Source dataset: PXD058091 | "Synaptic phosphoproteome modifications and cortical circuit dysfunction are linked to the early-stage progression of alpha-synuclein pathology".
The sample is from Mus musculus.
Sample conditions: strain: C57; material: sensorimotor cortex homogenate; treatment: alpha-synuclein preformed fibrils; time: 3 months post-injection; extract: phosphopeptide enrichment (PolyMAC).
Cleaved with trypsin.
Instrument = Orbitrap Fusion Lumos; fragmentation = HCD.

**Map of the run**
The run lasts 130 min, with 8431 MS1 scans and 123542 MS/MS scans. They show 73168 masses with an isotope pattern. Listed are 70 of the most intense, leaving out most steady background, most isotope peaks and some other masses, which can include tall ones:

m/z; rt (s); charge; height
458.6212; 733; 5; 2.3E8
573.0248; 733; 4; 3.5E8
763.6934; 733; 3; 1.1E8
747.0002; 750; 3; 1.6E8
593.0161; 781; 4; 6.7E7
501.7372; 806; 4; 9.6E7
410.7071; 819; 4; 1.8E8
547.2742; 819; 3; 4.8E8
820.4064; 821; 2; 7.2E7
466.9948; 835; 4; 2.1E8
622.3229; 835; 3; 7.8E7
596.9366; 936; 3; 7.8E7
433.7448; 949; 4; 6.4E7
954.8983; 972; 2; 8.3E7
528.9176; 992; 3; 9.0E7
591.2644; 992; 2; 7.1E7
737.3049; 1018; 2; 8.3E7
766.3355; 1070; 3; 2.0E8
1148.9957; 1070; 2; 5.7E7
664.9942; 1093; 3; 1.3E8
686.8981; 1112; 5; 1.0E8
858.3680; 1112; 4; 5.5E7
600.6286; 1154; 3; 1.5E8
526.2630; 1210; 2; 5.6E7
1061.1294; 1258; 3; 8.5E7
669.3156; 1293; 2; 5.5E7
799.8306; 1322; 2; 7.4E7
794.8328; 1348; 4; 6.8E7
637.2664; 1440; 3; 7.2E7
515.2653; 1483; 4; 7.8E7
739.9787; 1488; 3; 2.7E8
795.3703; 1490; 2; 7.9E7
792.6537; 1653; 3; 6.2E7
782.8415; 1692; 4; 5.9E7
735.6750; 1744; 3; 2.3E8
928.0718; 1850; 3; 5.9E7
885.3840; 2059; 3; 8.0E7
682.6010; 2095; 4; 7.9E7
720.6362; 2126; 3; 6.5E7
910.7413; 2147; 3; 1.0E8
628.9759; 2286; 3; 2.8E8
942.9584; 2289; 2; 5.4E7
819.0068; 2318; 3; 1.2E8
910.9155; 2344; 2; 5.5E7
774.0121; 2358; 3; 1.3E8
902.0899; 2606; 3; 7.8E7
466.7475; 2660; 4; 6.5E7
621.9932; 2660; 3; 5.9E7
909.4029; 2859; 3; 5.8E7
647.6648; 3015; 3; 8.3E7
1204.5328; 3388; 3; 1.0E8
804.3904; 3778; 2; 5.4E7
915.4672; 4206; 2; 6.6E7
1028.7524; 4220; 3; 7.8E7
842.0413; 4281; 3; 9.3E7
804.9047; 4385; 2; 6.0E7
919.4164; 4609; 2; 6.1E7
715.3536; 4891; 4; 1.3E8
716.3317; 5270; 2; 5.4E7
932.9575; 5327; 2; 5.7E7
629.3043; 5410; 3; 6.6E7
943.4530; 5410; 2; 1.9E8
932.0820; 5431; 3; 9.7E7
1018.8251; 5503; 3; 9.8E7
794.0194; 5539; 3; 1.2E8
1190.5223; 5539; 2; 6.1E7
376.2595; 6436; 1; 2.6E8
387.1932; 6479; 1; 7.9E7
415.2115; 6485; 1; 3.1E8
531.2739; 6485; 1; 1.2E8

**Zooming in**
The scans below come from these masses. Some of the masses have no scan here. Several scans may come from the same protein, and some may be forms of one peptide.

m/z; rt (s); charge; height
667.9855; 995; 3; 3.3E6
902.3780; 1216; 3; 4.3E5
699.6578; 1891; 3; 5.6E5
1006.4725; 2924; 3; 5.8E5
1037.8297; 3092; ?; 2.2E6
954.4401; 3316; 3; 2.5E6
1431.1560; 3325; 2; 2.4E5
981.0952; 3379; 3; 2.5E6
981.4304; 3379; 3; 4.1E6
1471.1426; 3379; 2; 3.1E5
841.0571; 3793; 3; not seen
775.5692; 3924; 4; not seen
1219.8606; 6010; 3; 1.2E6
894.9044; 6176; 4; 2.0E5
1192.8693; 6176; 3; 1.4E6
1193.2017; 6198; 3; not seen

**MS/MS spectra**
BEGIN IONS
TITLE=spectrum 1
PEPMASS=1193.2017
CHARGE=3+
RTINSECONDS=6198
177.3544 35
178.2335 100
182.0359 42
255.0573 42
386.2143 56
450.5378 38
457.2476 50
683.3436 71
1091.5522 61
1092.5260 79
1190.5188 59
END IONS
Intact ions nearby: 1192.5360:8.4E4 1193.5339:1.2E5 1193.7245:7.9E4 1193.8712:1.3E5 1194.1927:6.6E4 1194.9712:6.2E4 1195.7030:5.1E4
First choice: LTYSQETC[+57.0215]ENLQEMLGELFTPVET[+79.9663]PEAPNR isolated at M+1
Certainty: 0.30
Not ruled out: LTY[+79.9663]SQETC[+57.0215]ENLQEMLGELFTPVETPEAPNR isolated at M+1 (confidence 0.10); none of these (confidence 0.60)
Positional isomers that this scan does not fully resolve.
Source protein: Syntaxin-binding protein 5 (Stxbp5, Q8K400), if the peptide is right
Ions assigned (best match):
386.2143: y3
457.2476: y4
683.3436: y6
1091.5522: y10-H3PO4

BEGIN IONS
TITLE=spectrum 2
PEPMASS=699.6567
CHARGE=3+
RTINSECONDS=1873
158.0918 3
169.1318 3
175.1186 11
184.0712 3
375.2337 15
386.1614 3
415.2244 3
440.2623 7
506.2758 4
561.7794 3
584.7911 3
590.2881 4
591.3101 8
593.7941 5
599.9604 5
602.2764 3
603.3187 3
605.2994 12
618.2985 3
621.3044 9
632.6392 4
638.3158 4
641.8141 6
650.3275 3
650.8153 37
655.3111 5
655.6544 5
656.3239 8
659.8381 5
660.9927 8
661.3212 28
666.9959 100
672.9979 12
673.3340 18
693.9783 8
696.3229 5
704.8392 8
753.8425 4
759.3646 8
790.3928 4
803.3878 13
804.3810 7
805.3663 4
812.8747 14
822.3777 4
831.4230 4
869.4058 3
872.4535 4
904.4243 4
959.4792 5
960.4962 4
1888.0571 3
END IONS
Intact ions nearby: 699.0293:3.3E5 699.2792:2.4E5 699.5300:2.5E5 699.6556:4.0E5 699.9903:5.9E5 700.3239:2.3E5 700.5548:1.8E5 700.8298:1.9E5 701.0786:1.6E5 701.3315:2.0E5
First choice: NAHS[+79.9663]RLESYRPDTDLSR
Certainty: 0.98
Source protein: Cyclin-Y (Ccny, Q8BGU5)
Ions assigned:
158.0918: a2
175.1186: y1
375.2337: y3
561.7794: y9++
591.3101: y5
605.2994: y10++
666.9959: p-H3PO4+++
693.9783: p-NH3+++
696.3229: b11++
704.8392: b12-H3PO4++
790.3928: b7-H3PO4
803.3878: y7
812.8747: b14-H3PO4++
869.4058: b15-H3PO4++
959.4792: y8

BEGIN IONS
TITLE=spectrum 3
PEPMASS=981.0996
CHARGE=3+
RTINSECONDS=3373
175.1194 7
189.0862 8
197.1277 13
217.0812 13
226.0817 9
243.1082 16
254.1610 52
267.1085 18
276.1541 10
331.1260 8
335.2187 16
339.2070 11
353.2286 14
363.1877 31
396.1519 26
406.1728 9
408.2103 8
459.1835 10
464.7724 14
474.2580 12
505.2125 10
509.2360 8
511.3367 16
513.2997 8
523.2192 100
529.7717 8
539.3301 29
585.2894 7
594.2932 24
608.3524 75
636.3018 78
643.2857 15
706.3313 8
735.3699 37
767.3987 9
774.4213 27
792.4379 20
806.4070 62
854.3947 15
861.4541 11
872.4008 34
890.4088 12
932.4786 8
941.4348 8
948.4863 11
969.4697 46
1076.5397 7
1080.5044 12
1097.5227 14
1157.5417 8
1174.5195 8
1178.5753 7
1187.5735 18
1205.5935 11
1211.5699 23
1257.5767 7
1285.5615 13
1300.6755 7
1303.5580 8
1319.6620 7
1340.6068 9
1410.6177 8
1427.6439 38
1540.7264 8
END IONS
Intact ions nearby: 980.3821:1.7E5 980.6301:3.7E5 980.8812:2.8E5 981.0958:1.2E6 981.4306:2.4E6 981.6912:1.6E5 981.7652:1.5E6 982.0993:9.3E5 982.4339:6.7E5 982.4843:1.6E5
First choice: RPVSVS[+79.9663]PSS[+79.9663]SQEISENQYAVIC[+57.0215]SEK
Certainty: 0.50
Not ruled out: RPVSVS[+79.9663]PSSS[+79.9663]QEISENQYAVIC[+57.0215]SEK (confidence 0.45)
Positional isomers that this scan does not fully resolve.
Source protein: Syntaxin-binding protein 5 (Stxbp5, Q8K400)
Ions assigned (best match):
189.0862: int SE-CO
197.1277: int PV
217.0812: int SE
243.1082: int NQ
254.1610: b2
276.1541: y2
331.1260: int SEN
335.2187: b3-H2O
353.2286: b3
363.1877: y3
406.1728: int NQY
459.1835: int SENQ
505.2125: y4-H2O
511.3367: a5
523.2192: y4
539.3301: b5
608.3524: b6-H3PO4
636.3018: y5
706.3313: b6
735.3699: y6
792.4379: b8-H3PO4
806.4070: y7
872.4008: b8-H2O
890.4088: b8
969.4697: y8
1080.5044: y9-NH3
1097.5227: y9
1174.5195: b11-H3PO4
1211.5699: y10
1303.5580: b12-H3PO4
1340.6068: y11
1410.6177: y12-NH3
1427.6439: y12
1540.7264: y13

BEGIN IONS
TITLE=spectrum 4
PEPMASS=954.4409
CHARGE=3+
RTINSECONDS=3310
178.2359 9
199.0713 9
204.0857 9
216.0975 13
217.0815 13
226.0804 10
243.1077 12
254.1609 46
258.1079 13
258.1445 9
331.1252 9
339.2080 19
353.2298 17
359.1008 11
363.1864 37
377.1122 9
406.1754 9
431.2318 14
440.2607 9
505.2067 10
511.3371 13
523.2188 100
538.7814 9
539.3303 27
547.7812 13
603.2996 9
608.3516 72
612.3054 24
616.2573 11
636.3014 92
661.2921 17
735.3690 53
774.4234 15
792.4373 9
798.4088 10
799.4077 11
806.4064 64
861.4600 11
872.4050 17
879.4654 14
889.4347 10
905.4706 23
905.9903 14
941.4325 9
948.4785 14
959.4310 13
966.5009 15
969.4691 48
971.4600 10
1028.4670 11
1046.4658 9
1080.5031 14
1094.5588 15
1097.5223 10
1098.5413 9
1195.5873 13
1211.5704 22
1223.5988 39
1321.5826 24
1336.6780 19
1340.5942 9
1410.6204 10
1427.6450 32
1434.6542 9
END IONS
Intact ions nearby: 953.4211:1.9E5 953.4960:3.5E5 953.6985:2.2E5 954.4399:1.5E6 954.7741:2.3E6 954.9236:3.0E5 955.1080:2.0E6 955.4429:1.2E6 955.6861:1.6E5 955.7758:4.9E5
First choice: RPVSVS[+79.9663]PSSSQEISENQYAVIC[+57.0215]SEK
Certainty: 0.98
Source protein: Syntaxin-binding protein 5 (Stxbp5, Q8K400)
Ions assigned:
199.0713: int SE-H2O
216.0975: int SQ
217.0815: int SE
243.1077: int NQ
254.1609: b2
258.1079: int QE
258.1445: y2-H2O
331.1252: int SEN
353.2298: b3
359.1008: int C[+57.0215]SE-H2O
363.1864: y3
377.1122: int C[+57.0215]SE
440.2607: b4
505.2067: y4-H2O
511.3371: a5
523.2188: y4
539.3303: b5
547.7812: b11-H3PO4++
608.3516: b6-H3PO4
612.3054: b12-H3PO4++
616.2573: int PSSSQE
636.3014: y5
661.2921: b12++
735.3690: y6
792.4373: b8-H3PO4
806.4064: y7
872.4050: b8-H2O
879.4654: b9-H3PO4
959.4310: b9-H2O
966.5009: b10-H3PO4
969.4691: y8
1046.4658: b10-H2O
1080.5031: y9-NH3
1094.5588: b11-H3PO4
1097.5223: y9
1211.5704: y10
1223.5988: b12-H3PO4
1321.5826: b12
1336.6780: b13-H3PO4
1410.6204: y12-NH3
1427.6450: y12
1434.6542: b13

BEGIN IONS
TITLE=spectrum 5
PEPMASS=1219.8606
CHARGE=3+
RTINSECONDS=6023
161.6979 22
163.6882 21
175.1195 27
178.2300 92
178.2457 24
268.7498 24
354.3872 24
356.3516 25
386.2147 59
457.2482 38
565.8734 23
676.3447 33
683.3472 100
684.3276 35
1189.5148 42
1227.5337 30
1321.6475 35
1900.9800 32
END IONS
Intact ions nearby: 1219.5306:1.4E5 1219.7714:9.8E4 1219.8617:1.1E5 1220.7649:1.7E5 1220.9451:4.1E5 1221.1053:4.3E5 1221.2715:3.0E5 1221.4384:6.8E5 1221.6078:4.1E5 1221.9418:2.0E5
First choice: LTYSQETC[+57.0215]ENLQEMLGELFT[+79.9663]PVET[+79.9663]PEAPNR isolated at M+1
Certainty: 0.35
Not ruled out: LTYS[+79.9663]QETC[+57.0215]ENLQEMLGELFTPVET[+79.9663]PEAPNR isolated at M+1 (confidence 0.10); LT[+79.9663]YSQETC[+57.0215]ENLQEMLGELFTPVET[+79.9663]PEAPNR isolated at M+1 (confidence 0.05); none of these (confidence 0.50)
Positional isomers that this scan does not fully resolve.
Source protein: Syntaxin-binding protein 5 (Stxbp5, Q8K400), if the peptide is right
Ions assigned (best match):
175.1195: y1
386.2147: y3
457.2482: y4
683.3472: y6
1189.5148: y10

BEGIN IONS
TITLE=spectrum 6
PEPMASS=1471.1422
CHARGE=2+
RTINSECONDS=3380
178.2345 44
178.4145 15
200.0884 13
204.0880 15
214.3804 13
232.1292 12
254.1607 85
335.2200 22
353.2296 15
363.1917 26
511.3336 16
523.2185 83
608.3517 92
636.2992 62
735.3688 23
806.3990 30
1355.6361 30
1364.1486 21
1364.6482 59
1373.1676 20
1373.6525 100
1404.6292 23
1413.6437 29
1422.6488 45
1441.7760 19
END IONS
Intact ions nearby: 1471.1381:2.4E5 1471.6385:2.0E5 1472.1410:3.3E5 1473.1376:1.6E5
First choice: RPVSVS[+79.9663]PSSS[+79.9663]QEISENQYAVIC[+57.0215]SEK
Certainty: 0.15
Not ruled out: RPVSVS[+79.9663]PSS[+79.9663]SQEISENQYAVIC[+57.0215]SEK (confidence 0.15); RPVSVS[+79.9663]PSSSQEIS[+79.9663]ENQYAVIC[+57.0215]SEK (confidence 0.15); RPVSVS[+79.9663]PS[+79.9663]SSQEISENQYAVIC[+57.0215]SEK (confidence 0.15); none of these (confidence 0.40)
Positional isomers that this scan does not fully resolve.
Source protein: Syntaxin-binding protein 5 (Stxbp5, Q8K400), if the peptide is right
Ions assigned (best match):
254.1607: b2
335.2200: b3-H2O
353.2296: b3
363.1917: y3
523.2185: y4
608.3517: b6-H3PO4
636.2992: y5
735.3688: y6
806.3990: y7

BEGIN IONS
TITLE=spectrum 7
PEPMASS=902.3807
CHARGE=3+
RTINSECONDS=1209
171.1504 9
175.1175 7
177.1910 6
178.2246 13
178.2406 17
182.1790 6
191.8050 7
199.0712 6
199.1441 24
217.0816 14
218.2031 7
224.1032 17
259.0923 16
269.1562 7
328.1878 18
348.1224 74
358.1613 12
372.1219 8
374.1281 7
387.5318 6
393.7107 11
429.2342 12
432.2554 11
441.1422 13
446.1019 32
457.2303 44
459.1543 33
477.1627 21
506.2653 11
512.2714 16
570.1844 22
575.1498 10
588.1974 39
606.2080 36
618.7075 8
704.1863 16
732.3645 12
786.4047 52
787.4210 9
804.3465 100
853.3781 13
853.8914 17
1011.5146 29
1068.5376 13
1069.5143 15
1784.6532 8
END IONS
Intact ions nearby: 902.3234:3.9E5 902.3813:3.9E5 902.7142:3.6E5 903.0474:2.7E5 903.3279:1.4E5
First choice: S[+79.9663]C[+57.0215]SGPGPGSSSGSGPGPGSGPGAPAADKER
Certainty: 0.20
Not ruled out: SC[+57.0215]S[+79.9663]GPGPGSSSGSGPGPGSGPGAPAADKER (confidence 0.10); SC[+57.0215]SGPGPGSSSGS[+79.9663]GPGPGSGPGAPAADKER (confidence 0.10); SC[+57.0215]SGPGPGS[+79.9663]SSGSGPGPGSGPGAPAADKER (confidence 0.05); none of these (confidence 0.55)
Positional isomers that this scan does not fully resolve.
Source protein: Ankyrin repeat- and BTB/POZ domain-containing protein 3 (Abtb3, Q6GQW0), if the peptide is right
Ions assigned (best match):
175.1175: y1
393.7107: y7++
429.2342: y8++
432.2554: y3
506.2653: y10++
732.3645: y16++
786.4047: y7
1011.5146: y10
1068.5376: y11

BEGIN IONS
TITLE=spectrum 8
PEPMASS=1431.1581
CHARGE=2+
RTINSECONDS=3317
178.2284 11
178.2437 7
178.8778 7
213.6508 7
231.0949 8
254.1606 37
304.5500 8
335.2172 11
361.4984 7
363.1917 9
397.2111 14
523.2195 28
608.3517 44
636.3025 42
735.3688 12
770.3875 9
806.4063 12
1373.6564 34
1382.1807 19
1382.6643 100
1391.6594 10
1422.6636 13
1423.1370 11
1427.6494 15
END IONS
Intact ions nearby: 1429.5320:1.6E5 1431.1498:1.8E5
The same neutral mass as scan 4, at another charge and at about the same time. Recurring here: that scan's b2, y3, y4, y5, y6, y7 and y12.
First choice: RPVSVS[+79.9663]PSSSQEISENQYAVIC[+57.0215]SEK
Certainty: 0.70
Not ruled out: RPVS[+79.9663]VSPSSSQEISENQYAVIC[+57.0215]SEK (confidence 0.10); none of these (confidence 0.20)
Positional isomers that this scan does not fully resolve.
Source protein: Syntaxin-binding protein 5 (Stxbp5, Q8K400), if the peptide is right
Ions assigned (best match):
254.1606: b2
335.2172: b3-H2O
363.1917: y3
523.2195: y4
608.3517: b6-H3PO4
636.3025: y5
735.3688: y6
806.4063: y7
1382.1807: p-H3PO4++
1427.6494: y12

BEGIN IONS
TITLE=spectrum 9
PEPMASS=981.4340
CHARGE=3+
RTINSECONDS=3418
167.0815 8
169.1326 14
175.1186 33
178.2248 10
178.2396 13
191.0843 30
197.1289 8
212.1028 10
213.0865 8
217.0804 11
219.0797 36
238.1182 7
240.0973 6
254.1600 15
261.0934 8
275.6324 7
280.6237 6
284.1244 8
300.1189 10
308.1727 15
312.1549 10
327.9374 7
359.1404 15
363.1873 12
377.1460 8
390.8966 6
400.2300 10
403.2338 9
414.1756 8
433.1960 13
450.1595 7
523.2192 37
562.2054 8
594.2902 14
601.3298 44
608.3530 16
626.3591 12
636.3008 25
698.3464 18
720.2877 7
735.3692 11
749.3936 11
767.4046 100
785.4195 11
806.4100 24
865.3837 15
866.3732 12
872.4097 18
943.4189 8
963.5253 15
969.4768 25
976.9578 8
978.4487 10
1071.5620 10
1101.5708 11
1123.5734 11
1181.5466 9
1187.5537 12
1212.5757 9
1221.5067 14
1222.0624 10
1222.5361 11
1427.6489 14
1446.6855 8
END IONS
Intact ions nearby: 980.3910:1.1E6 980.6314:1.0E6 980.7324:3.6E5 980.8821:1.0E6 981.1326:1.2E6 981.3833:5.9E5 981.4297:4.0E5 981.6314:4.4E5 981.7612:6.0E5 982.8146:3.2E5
First choice: RPVSVSPS[+79.9663]S[+79.9663]SQEISENQYAVIC[+57.0215]SEK isolated at M+1
Certainty: 0.20
Not ruled out: RPVSVSPSS[+79.9663]S[+79.9663]QEISENQYAVIC[+57.0215]SEK isolated at M+1 (confidence 0.20); RPVSVS[+79.9663]PS[+79.9663]SSQEISENQYAVIC[+57.0215]SEK isolated at M+1 (confidence 0.15); RPVSVSPS[+79.9663]SS[+79.9663]QEISENQYAVIC[+57.0215]SEK isolated at M+1 (confidence 0.15); none of these (confidence 0.30)
Positional isomers that this scan does not fully resolve.
Source protein: Syntaxin-binding protein 5 (Stxbp5, Q8K400), if the peptide is right
Ions assigned (best match):
254.1600: b2
363.1873: y3
523.2192: y4
608.3530: b6-H2O
626.3591: b6
636.3008: y5
735.3692: y6
806.4100: y7
872.4097: b8-H2O
969.4768: y8
1427.6489: y12

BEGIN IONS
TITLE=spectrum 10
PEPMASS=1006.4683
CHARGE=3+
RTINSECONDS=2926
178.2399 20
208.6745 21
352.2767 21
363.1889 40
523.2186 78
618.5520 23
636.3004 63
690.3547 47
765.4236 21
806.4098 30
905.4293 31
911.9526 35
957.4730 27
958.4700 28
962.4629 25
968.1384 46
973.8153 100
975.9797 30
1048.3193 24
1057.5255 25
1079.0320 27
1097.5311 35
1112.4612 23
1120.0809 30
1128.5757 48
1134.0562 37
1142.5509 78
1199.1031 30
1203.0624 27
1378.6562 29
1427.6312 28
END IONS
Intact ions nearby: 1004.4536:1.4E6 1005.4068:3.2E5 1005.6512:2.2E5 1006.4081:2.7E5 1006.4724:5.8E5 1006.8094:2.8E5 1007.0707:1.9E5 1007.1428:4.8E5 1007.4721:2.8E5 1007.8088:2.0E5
First choice: RRPVSVS[+79.9663]PSSSQEISENQYAVIC[+57.0215]SEK
Certainty: 0.40
Not ruled out: RRPVSVSPS[+79.9663]SSQEISENQYAVIC[+57.0215]SEK (confidence 0.15); RRPVSVSPSSS[+79.9663]QEISENQYAVIC[+57.0215]SEK (confidence 0.15); RRPVSVSPSS[+79.9663]SQEISENQYAVIC[+57.0215]SEK (confidence 0.15); none of these (confidence 0.15)
Positional isomers that this scan does not fully resolve.
Source protein: Syntaxin-binding protein 5 (Stxbp5, Q8K400), if the peptide is right
Ions assigned (best match):
363.1889: y3
523.2186: y4
636.3004: y5
690.3547: b13-H3PO4++
806.4098: y7
911.9526: b17-H3PO4++
973.8153: p-H3PO4+++
975.9797: b18-H3PO4++
1057.5255: b19-H3PO4++
1097.5311: y9
1199.1031: b22-H3PO4++
1427.6312: y12

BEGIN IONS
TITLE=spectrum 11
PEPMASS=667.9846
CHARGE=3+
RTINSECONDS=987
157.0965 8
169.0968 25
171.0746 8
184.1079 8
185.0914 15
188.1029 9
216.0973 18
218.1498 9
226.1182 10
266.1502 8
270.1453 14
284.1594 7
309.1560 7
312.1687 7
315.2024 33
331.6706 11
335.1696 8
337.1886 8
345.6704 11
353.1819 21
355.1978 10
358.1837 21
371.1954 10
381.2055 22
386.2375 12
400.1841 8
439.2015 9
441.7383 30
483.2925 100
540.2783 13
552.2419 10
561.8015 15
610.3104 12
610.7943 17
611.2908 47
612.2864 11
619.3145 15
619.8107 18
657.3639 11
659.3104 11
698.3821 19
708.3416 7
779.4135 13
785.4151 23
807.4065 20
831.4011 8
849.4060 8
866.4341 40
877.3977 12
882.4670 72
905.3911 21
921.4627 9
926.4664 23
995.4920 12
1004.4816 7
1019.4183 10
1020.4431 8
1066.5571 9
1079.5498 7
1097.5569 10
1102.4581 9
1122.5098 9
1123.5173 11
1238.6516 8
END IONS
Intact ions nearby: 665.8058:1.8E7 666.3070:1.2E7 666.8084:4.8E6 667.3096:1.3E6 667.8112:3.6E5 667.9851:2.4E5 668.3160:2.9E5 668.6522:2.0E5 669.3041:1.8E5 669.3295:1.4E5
First choice: NSRPSS[+79.9663]PVNTPSSQPPAAK
Certainty: 0.75
Not ruled out: NSRPS[+79.9663]SPVNTPSSQPPAAK (confidence 0.25)
Positional isomers that this scan does not fully resolve.
Source protein: Protein enabled homolog (Enah, Q03173)
Ions assigned (best match):
157.0965: int PS-CO
169.0968: int PA
185.0914: int PS
188.1029: int NT-CO
216.0973: int NT
218.1498: y2
226.1182: int QP
266.1502: int PPA
337.1886: int PPAA
358.1837: b3
386.2375: y4
400.1841: int NTPS
441.7383: y9++
483.2925: y5
540.2783: y11-H2O++
611.2908: b6-H3PO4
698.3821: y7
708.3416: b7-H3PO4
785.4151: y8
807.4065: b8-H3PO4
877.3977: a8
882.4670: y9
905.3911: b8
1079.5498: y11-H2O
1097.5569: y11
1102.4581: b10-H2O

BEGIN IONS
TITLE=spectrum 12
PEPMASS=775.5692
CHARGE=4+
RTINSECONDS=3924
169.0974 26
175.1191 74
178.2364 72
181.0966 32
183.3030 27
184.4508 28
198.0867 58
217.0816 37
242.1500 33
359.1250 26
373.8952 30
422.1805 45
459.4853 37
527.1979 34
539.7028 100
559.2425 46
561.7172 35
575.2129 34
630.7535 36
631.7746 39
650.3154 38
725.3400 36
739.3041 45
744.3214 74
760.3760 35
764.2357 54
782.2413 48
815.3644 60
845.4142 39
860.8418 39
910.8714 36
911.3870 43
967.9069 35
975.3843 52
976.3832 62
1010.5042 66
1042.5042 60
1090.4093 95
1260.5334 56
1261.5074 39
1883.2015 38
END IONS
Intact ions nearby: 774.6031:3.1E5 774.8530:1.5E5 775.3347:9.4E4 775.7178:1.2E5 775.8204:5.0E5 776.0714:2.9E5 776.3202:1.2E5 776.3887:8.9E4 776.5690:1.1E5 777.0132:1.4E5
First choice: HNS[+79.9663]FDTVNTALVEDSEGLDC[+57.0215]AGQHC[+57.0215]SR
Certainty: 0.85
Not ruled out: none of these (confidence 0.15)
Source protein: Ankyrin repeat- and BTB/POZ domain-containing protein 3 (Abtb3, Q6GQW0)
Ions assigned:
175.1191: y1
217.0816: int DT
422.1805: y3
539.7028: b9-H2O++
559.2425: y4
575.2129: b10-H2O++
630.7535: y11++
631.7746: b11-H2O++
744.3214: y6
764.2357: b6-H2O
782.2413: b6
815.3644: y7
860.8418: y15++
911.3870: b16-H2O++
975.3843: y8
976.3832: y8 isotope
1090.4093: y9
1260.5334: y11

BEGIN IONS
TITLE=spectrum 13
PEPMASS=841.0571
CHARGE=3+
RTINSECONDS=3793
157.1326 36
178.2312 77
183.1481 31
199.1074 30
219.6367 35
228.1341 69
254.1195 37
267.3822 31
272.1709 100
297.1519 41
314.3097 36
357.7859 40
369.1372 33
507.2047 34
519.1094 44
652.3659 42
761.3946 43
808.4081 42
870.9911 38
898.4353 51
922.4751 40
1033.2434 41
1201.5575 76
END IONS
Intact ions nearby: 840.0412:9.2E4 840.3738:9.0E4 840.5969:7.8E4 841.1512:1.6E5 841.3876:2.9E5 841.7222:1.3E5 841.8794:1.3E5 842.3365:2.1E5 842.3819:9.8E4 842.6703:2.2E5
First choice: unknown

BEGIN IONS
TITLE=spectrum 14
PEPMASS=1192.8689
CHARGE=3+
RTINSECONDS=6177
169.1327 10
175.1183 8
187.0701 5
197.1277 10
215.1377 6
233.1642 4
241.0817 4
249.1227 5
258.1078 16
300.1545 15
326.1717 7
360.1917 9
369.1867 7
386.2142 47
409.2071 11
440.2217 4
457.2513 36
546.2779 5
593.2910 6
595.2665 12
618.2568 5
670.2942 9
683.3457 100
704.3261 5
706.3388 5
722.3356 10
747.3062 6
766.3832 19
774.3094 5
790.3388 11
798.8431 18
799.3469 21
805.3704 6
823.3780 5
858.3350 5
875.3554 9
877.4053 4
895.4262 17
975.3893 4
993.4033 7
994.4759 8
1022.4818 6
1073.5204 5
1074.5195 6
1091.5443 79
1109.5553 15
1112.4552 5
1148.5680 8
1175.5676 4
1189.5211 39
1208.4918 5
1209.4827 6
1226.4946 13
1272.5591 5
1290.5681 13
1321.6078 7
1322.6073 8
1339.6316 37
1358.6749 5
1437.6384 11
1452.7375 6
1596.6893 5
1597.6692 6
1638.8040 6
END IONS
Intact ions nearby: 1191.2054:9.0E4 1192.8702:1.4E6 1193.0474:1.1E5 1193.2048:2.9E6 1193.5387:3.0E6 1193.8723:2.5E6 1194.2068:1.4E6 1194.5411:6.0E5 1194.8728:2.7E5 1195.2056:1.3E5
First choice: LTYSQETC[+57.0215]ENLQEMLGELFTPVET[+79.9663]PEAPNR
Certainty: 0.99
Source protein: Syntaxin-binding protein 5 (Stxbp5, Q8K400)
Ions assigned:
175.1183: y1
187.0701: int GE
197.1277: b2-H2O
215.1377: b2
249.1227: int FT
258.1078: int QE
300.1545: int LGE
326.1717: int PVE
360.1917: b3-H2O
369.1867: y3-NH3
386.2142: y3
440.2217: y4-NH3
457.2513: y4
546.2779: y10-H3PO4++
593.2910: b5
595.2665: y10++
683.3457: y6
704.3261: b6-H2O
722.3356: b6
766.3832: y7-H3PO4
805.3704: b7-H2O
823.3780: b7
895.4262: y8-H3PO4
975.3893: y8-H2O
993.4033: y8
1091.5443: y10-H3PO4
1112.4552: b9
1189.5211: y10
1208.4918: b10-H2O
1209.4827: b10-NH3
1226.4946: b10
1272.5591: y11-H2O
1290.5681: y11
1437.6384: y12
1452.7375: y13-H3PO4
1596.6893: b13
1638.8040: y15-H3PO4

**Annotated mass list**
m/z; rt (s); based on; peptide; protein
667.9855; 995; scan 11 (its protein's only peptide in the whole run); NSRPSS[+79.9663]PVNTPSSQPPAAK (site uncertain); Enah (rests on one peptide)
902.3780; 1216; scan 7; S[+79.9663]C[+57.0215]SGPGPGSSSGSGPGPGSGPGAPAADKER (only a guess); Abtb3, if the peptide is right
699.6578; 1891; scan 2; NAHS[+79.9663]RLESYRPDTDLSR; Ccny
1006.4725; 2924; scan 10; RRPVSVS[+79.9663]PSSSQEISENQYAVIC[+57.0215]SEK (only a guess); Stxbp5, if the peptide is right
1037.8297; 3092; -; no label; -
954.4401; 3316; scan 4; RPVSVS[+79.9663]PSSSQEISENQYAVIC[+57.0215]SEK; Stxbp5
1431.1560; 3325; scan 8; RPVSVS[+79.9663]PSSSQEISENQYAVIC[+57.0215]SEK (uncertain); Stxbp5, if the peptide is right
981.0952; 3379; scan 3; RPVSVS[+79.9663]PSS[+79.9663]SQEISENQYAVIC[+57.0215]SEK (site uncertain); Stxbp5
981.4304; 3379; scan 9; RPVSVSPS[+79.9663]S[+79.9663]SQEISENQYAVIC[+57.0215]SEK isolated at M+1 (only a guess); Stxbp5, if the peptide is right
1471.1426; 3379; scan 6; RPVSVS[+79.9663]PSSS[+79.9663]QEISENQYAVIC[+57.0215]SEK (only a guess); Stxbp5, if the peptide is right
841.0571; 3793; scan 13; no label; -
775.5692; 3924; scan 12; HNS[+79.9663]FDTVNTALVEDSEGLDC[+57.0215]AGQHC[+57.0215]SR; Abtb3
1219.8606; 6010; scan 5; LTYSQETC[+57.0215]ENLQEMLGELFT[+79.9663]PVET[+79.9663]PEAPNR isolated at M+1 (only a guess); Stxbp5, if the peptide is right
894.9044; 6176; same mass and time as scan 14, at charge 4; LTYSQETC[+57.0215]ENLQEMLGELFTPVET[+79.9663]PEAPNR; Stxbp5
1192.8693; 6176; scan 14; LTYSQETC[+57.0215]ENLQEMLGELFTPVET[+79.9663]PEAPNR; Stxbp5
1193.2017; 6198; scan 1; LTYSQETC[+57.0215]ENLQEMLGELFTPVET[+79.9663]PEAPNR isolated at M+1 (only a guess); Stxbp5, if the peptide is right

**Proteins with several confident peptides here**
- Scans 3, 4 and 14: 2 peptides of Syntaxin-binding protein 5 (Stxbp5, Q8K400). These scans cover residues 898-922 and 1017-1046 of its 1152 residues. Scans 1, 5, 6, 8, 9 and 10 may belong here too.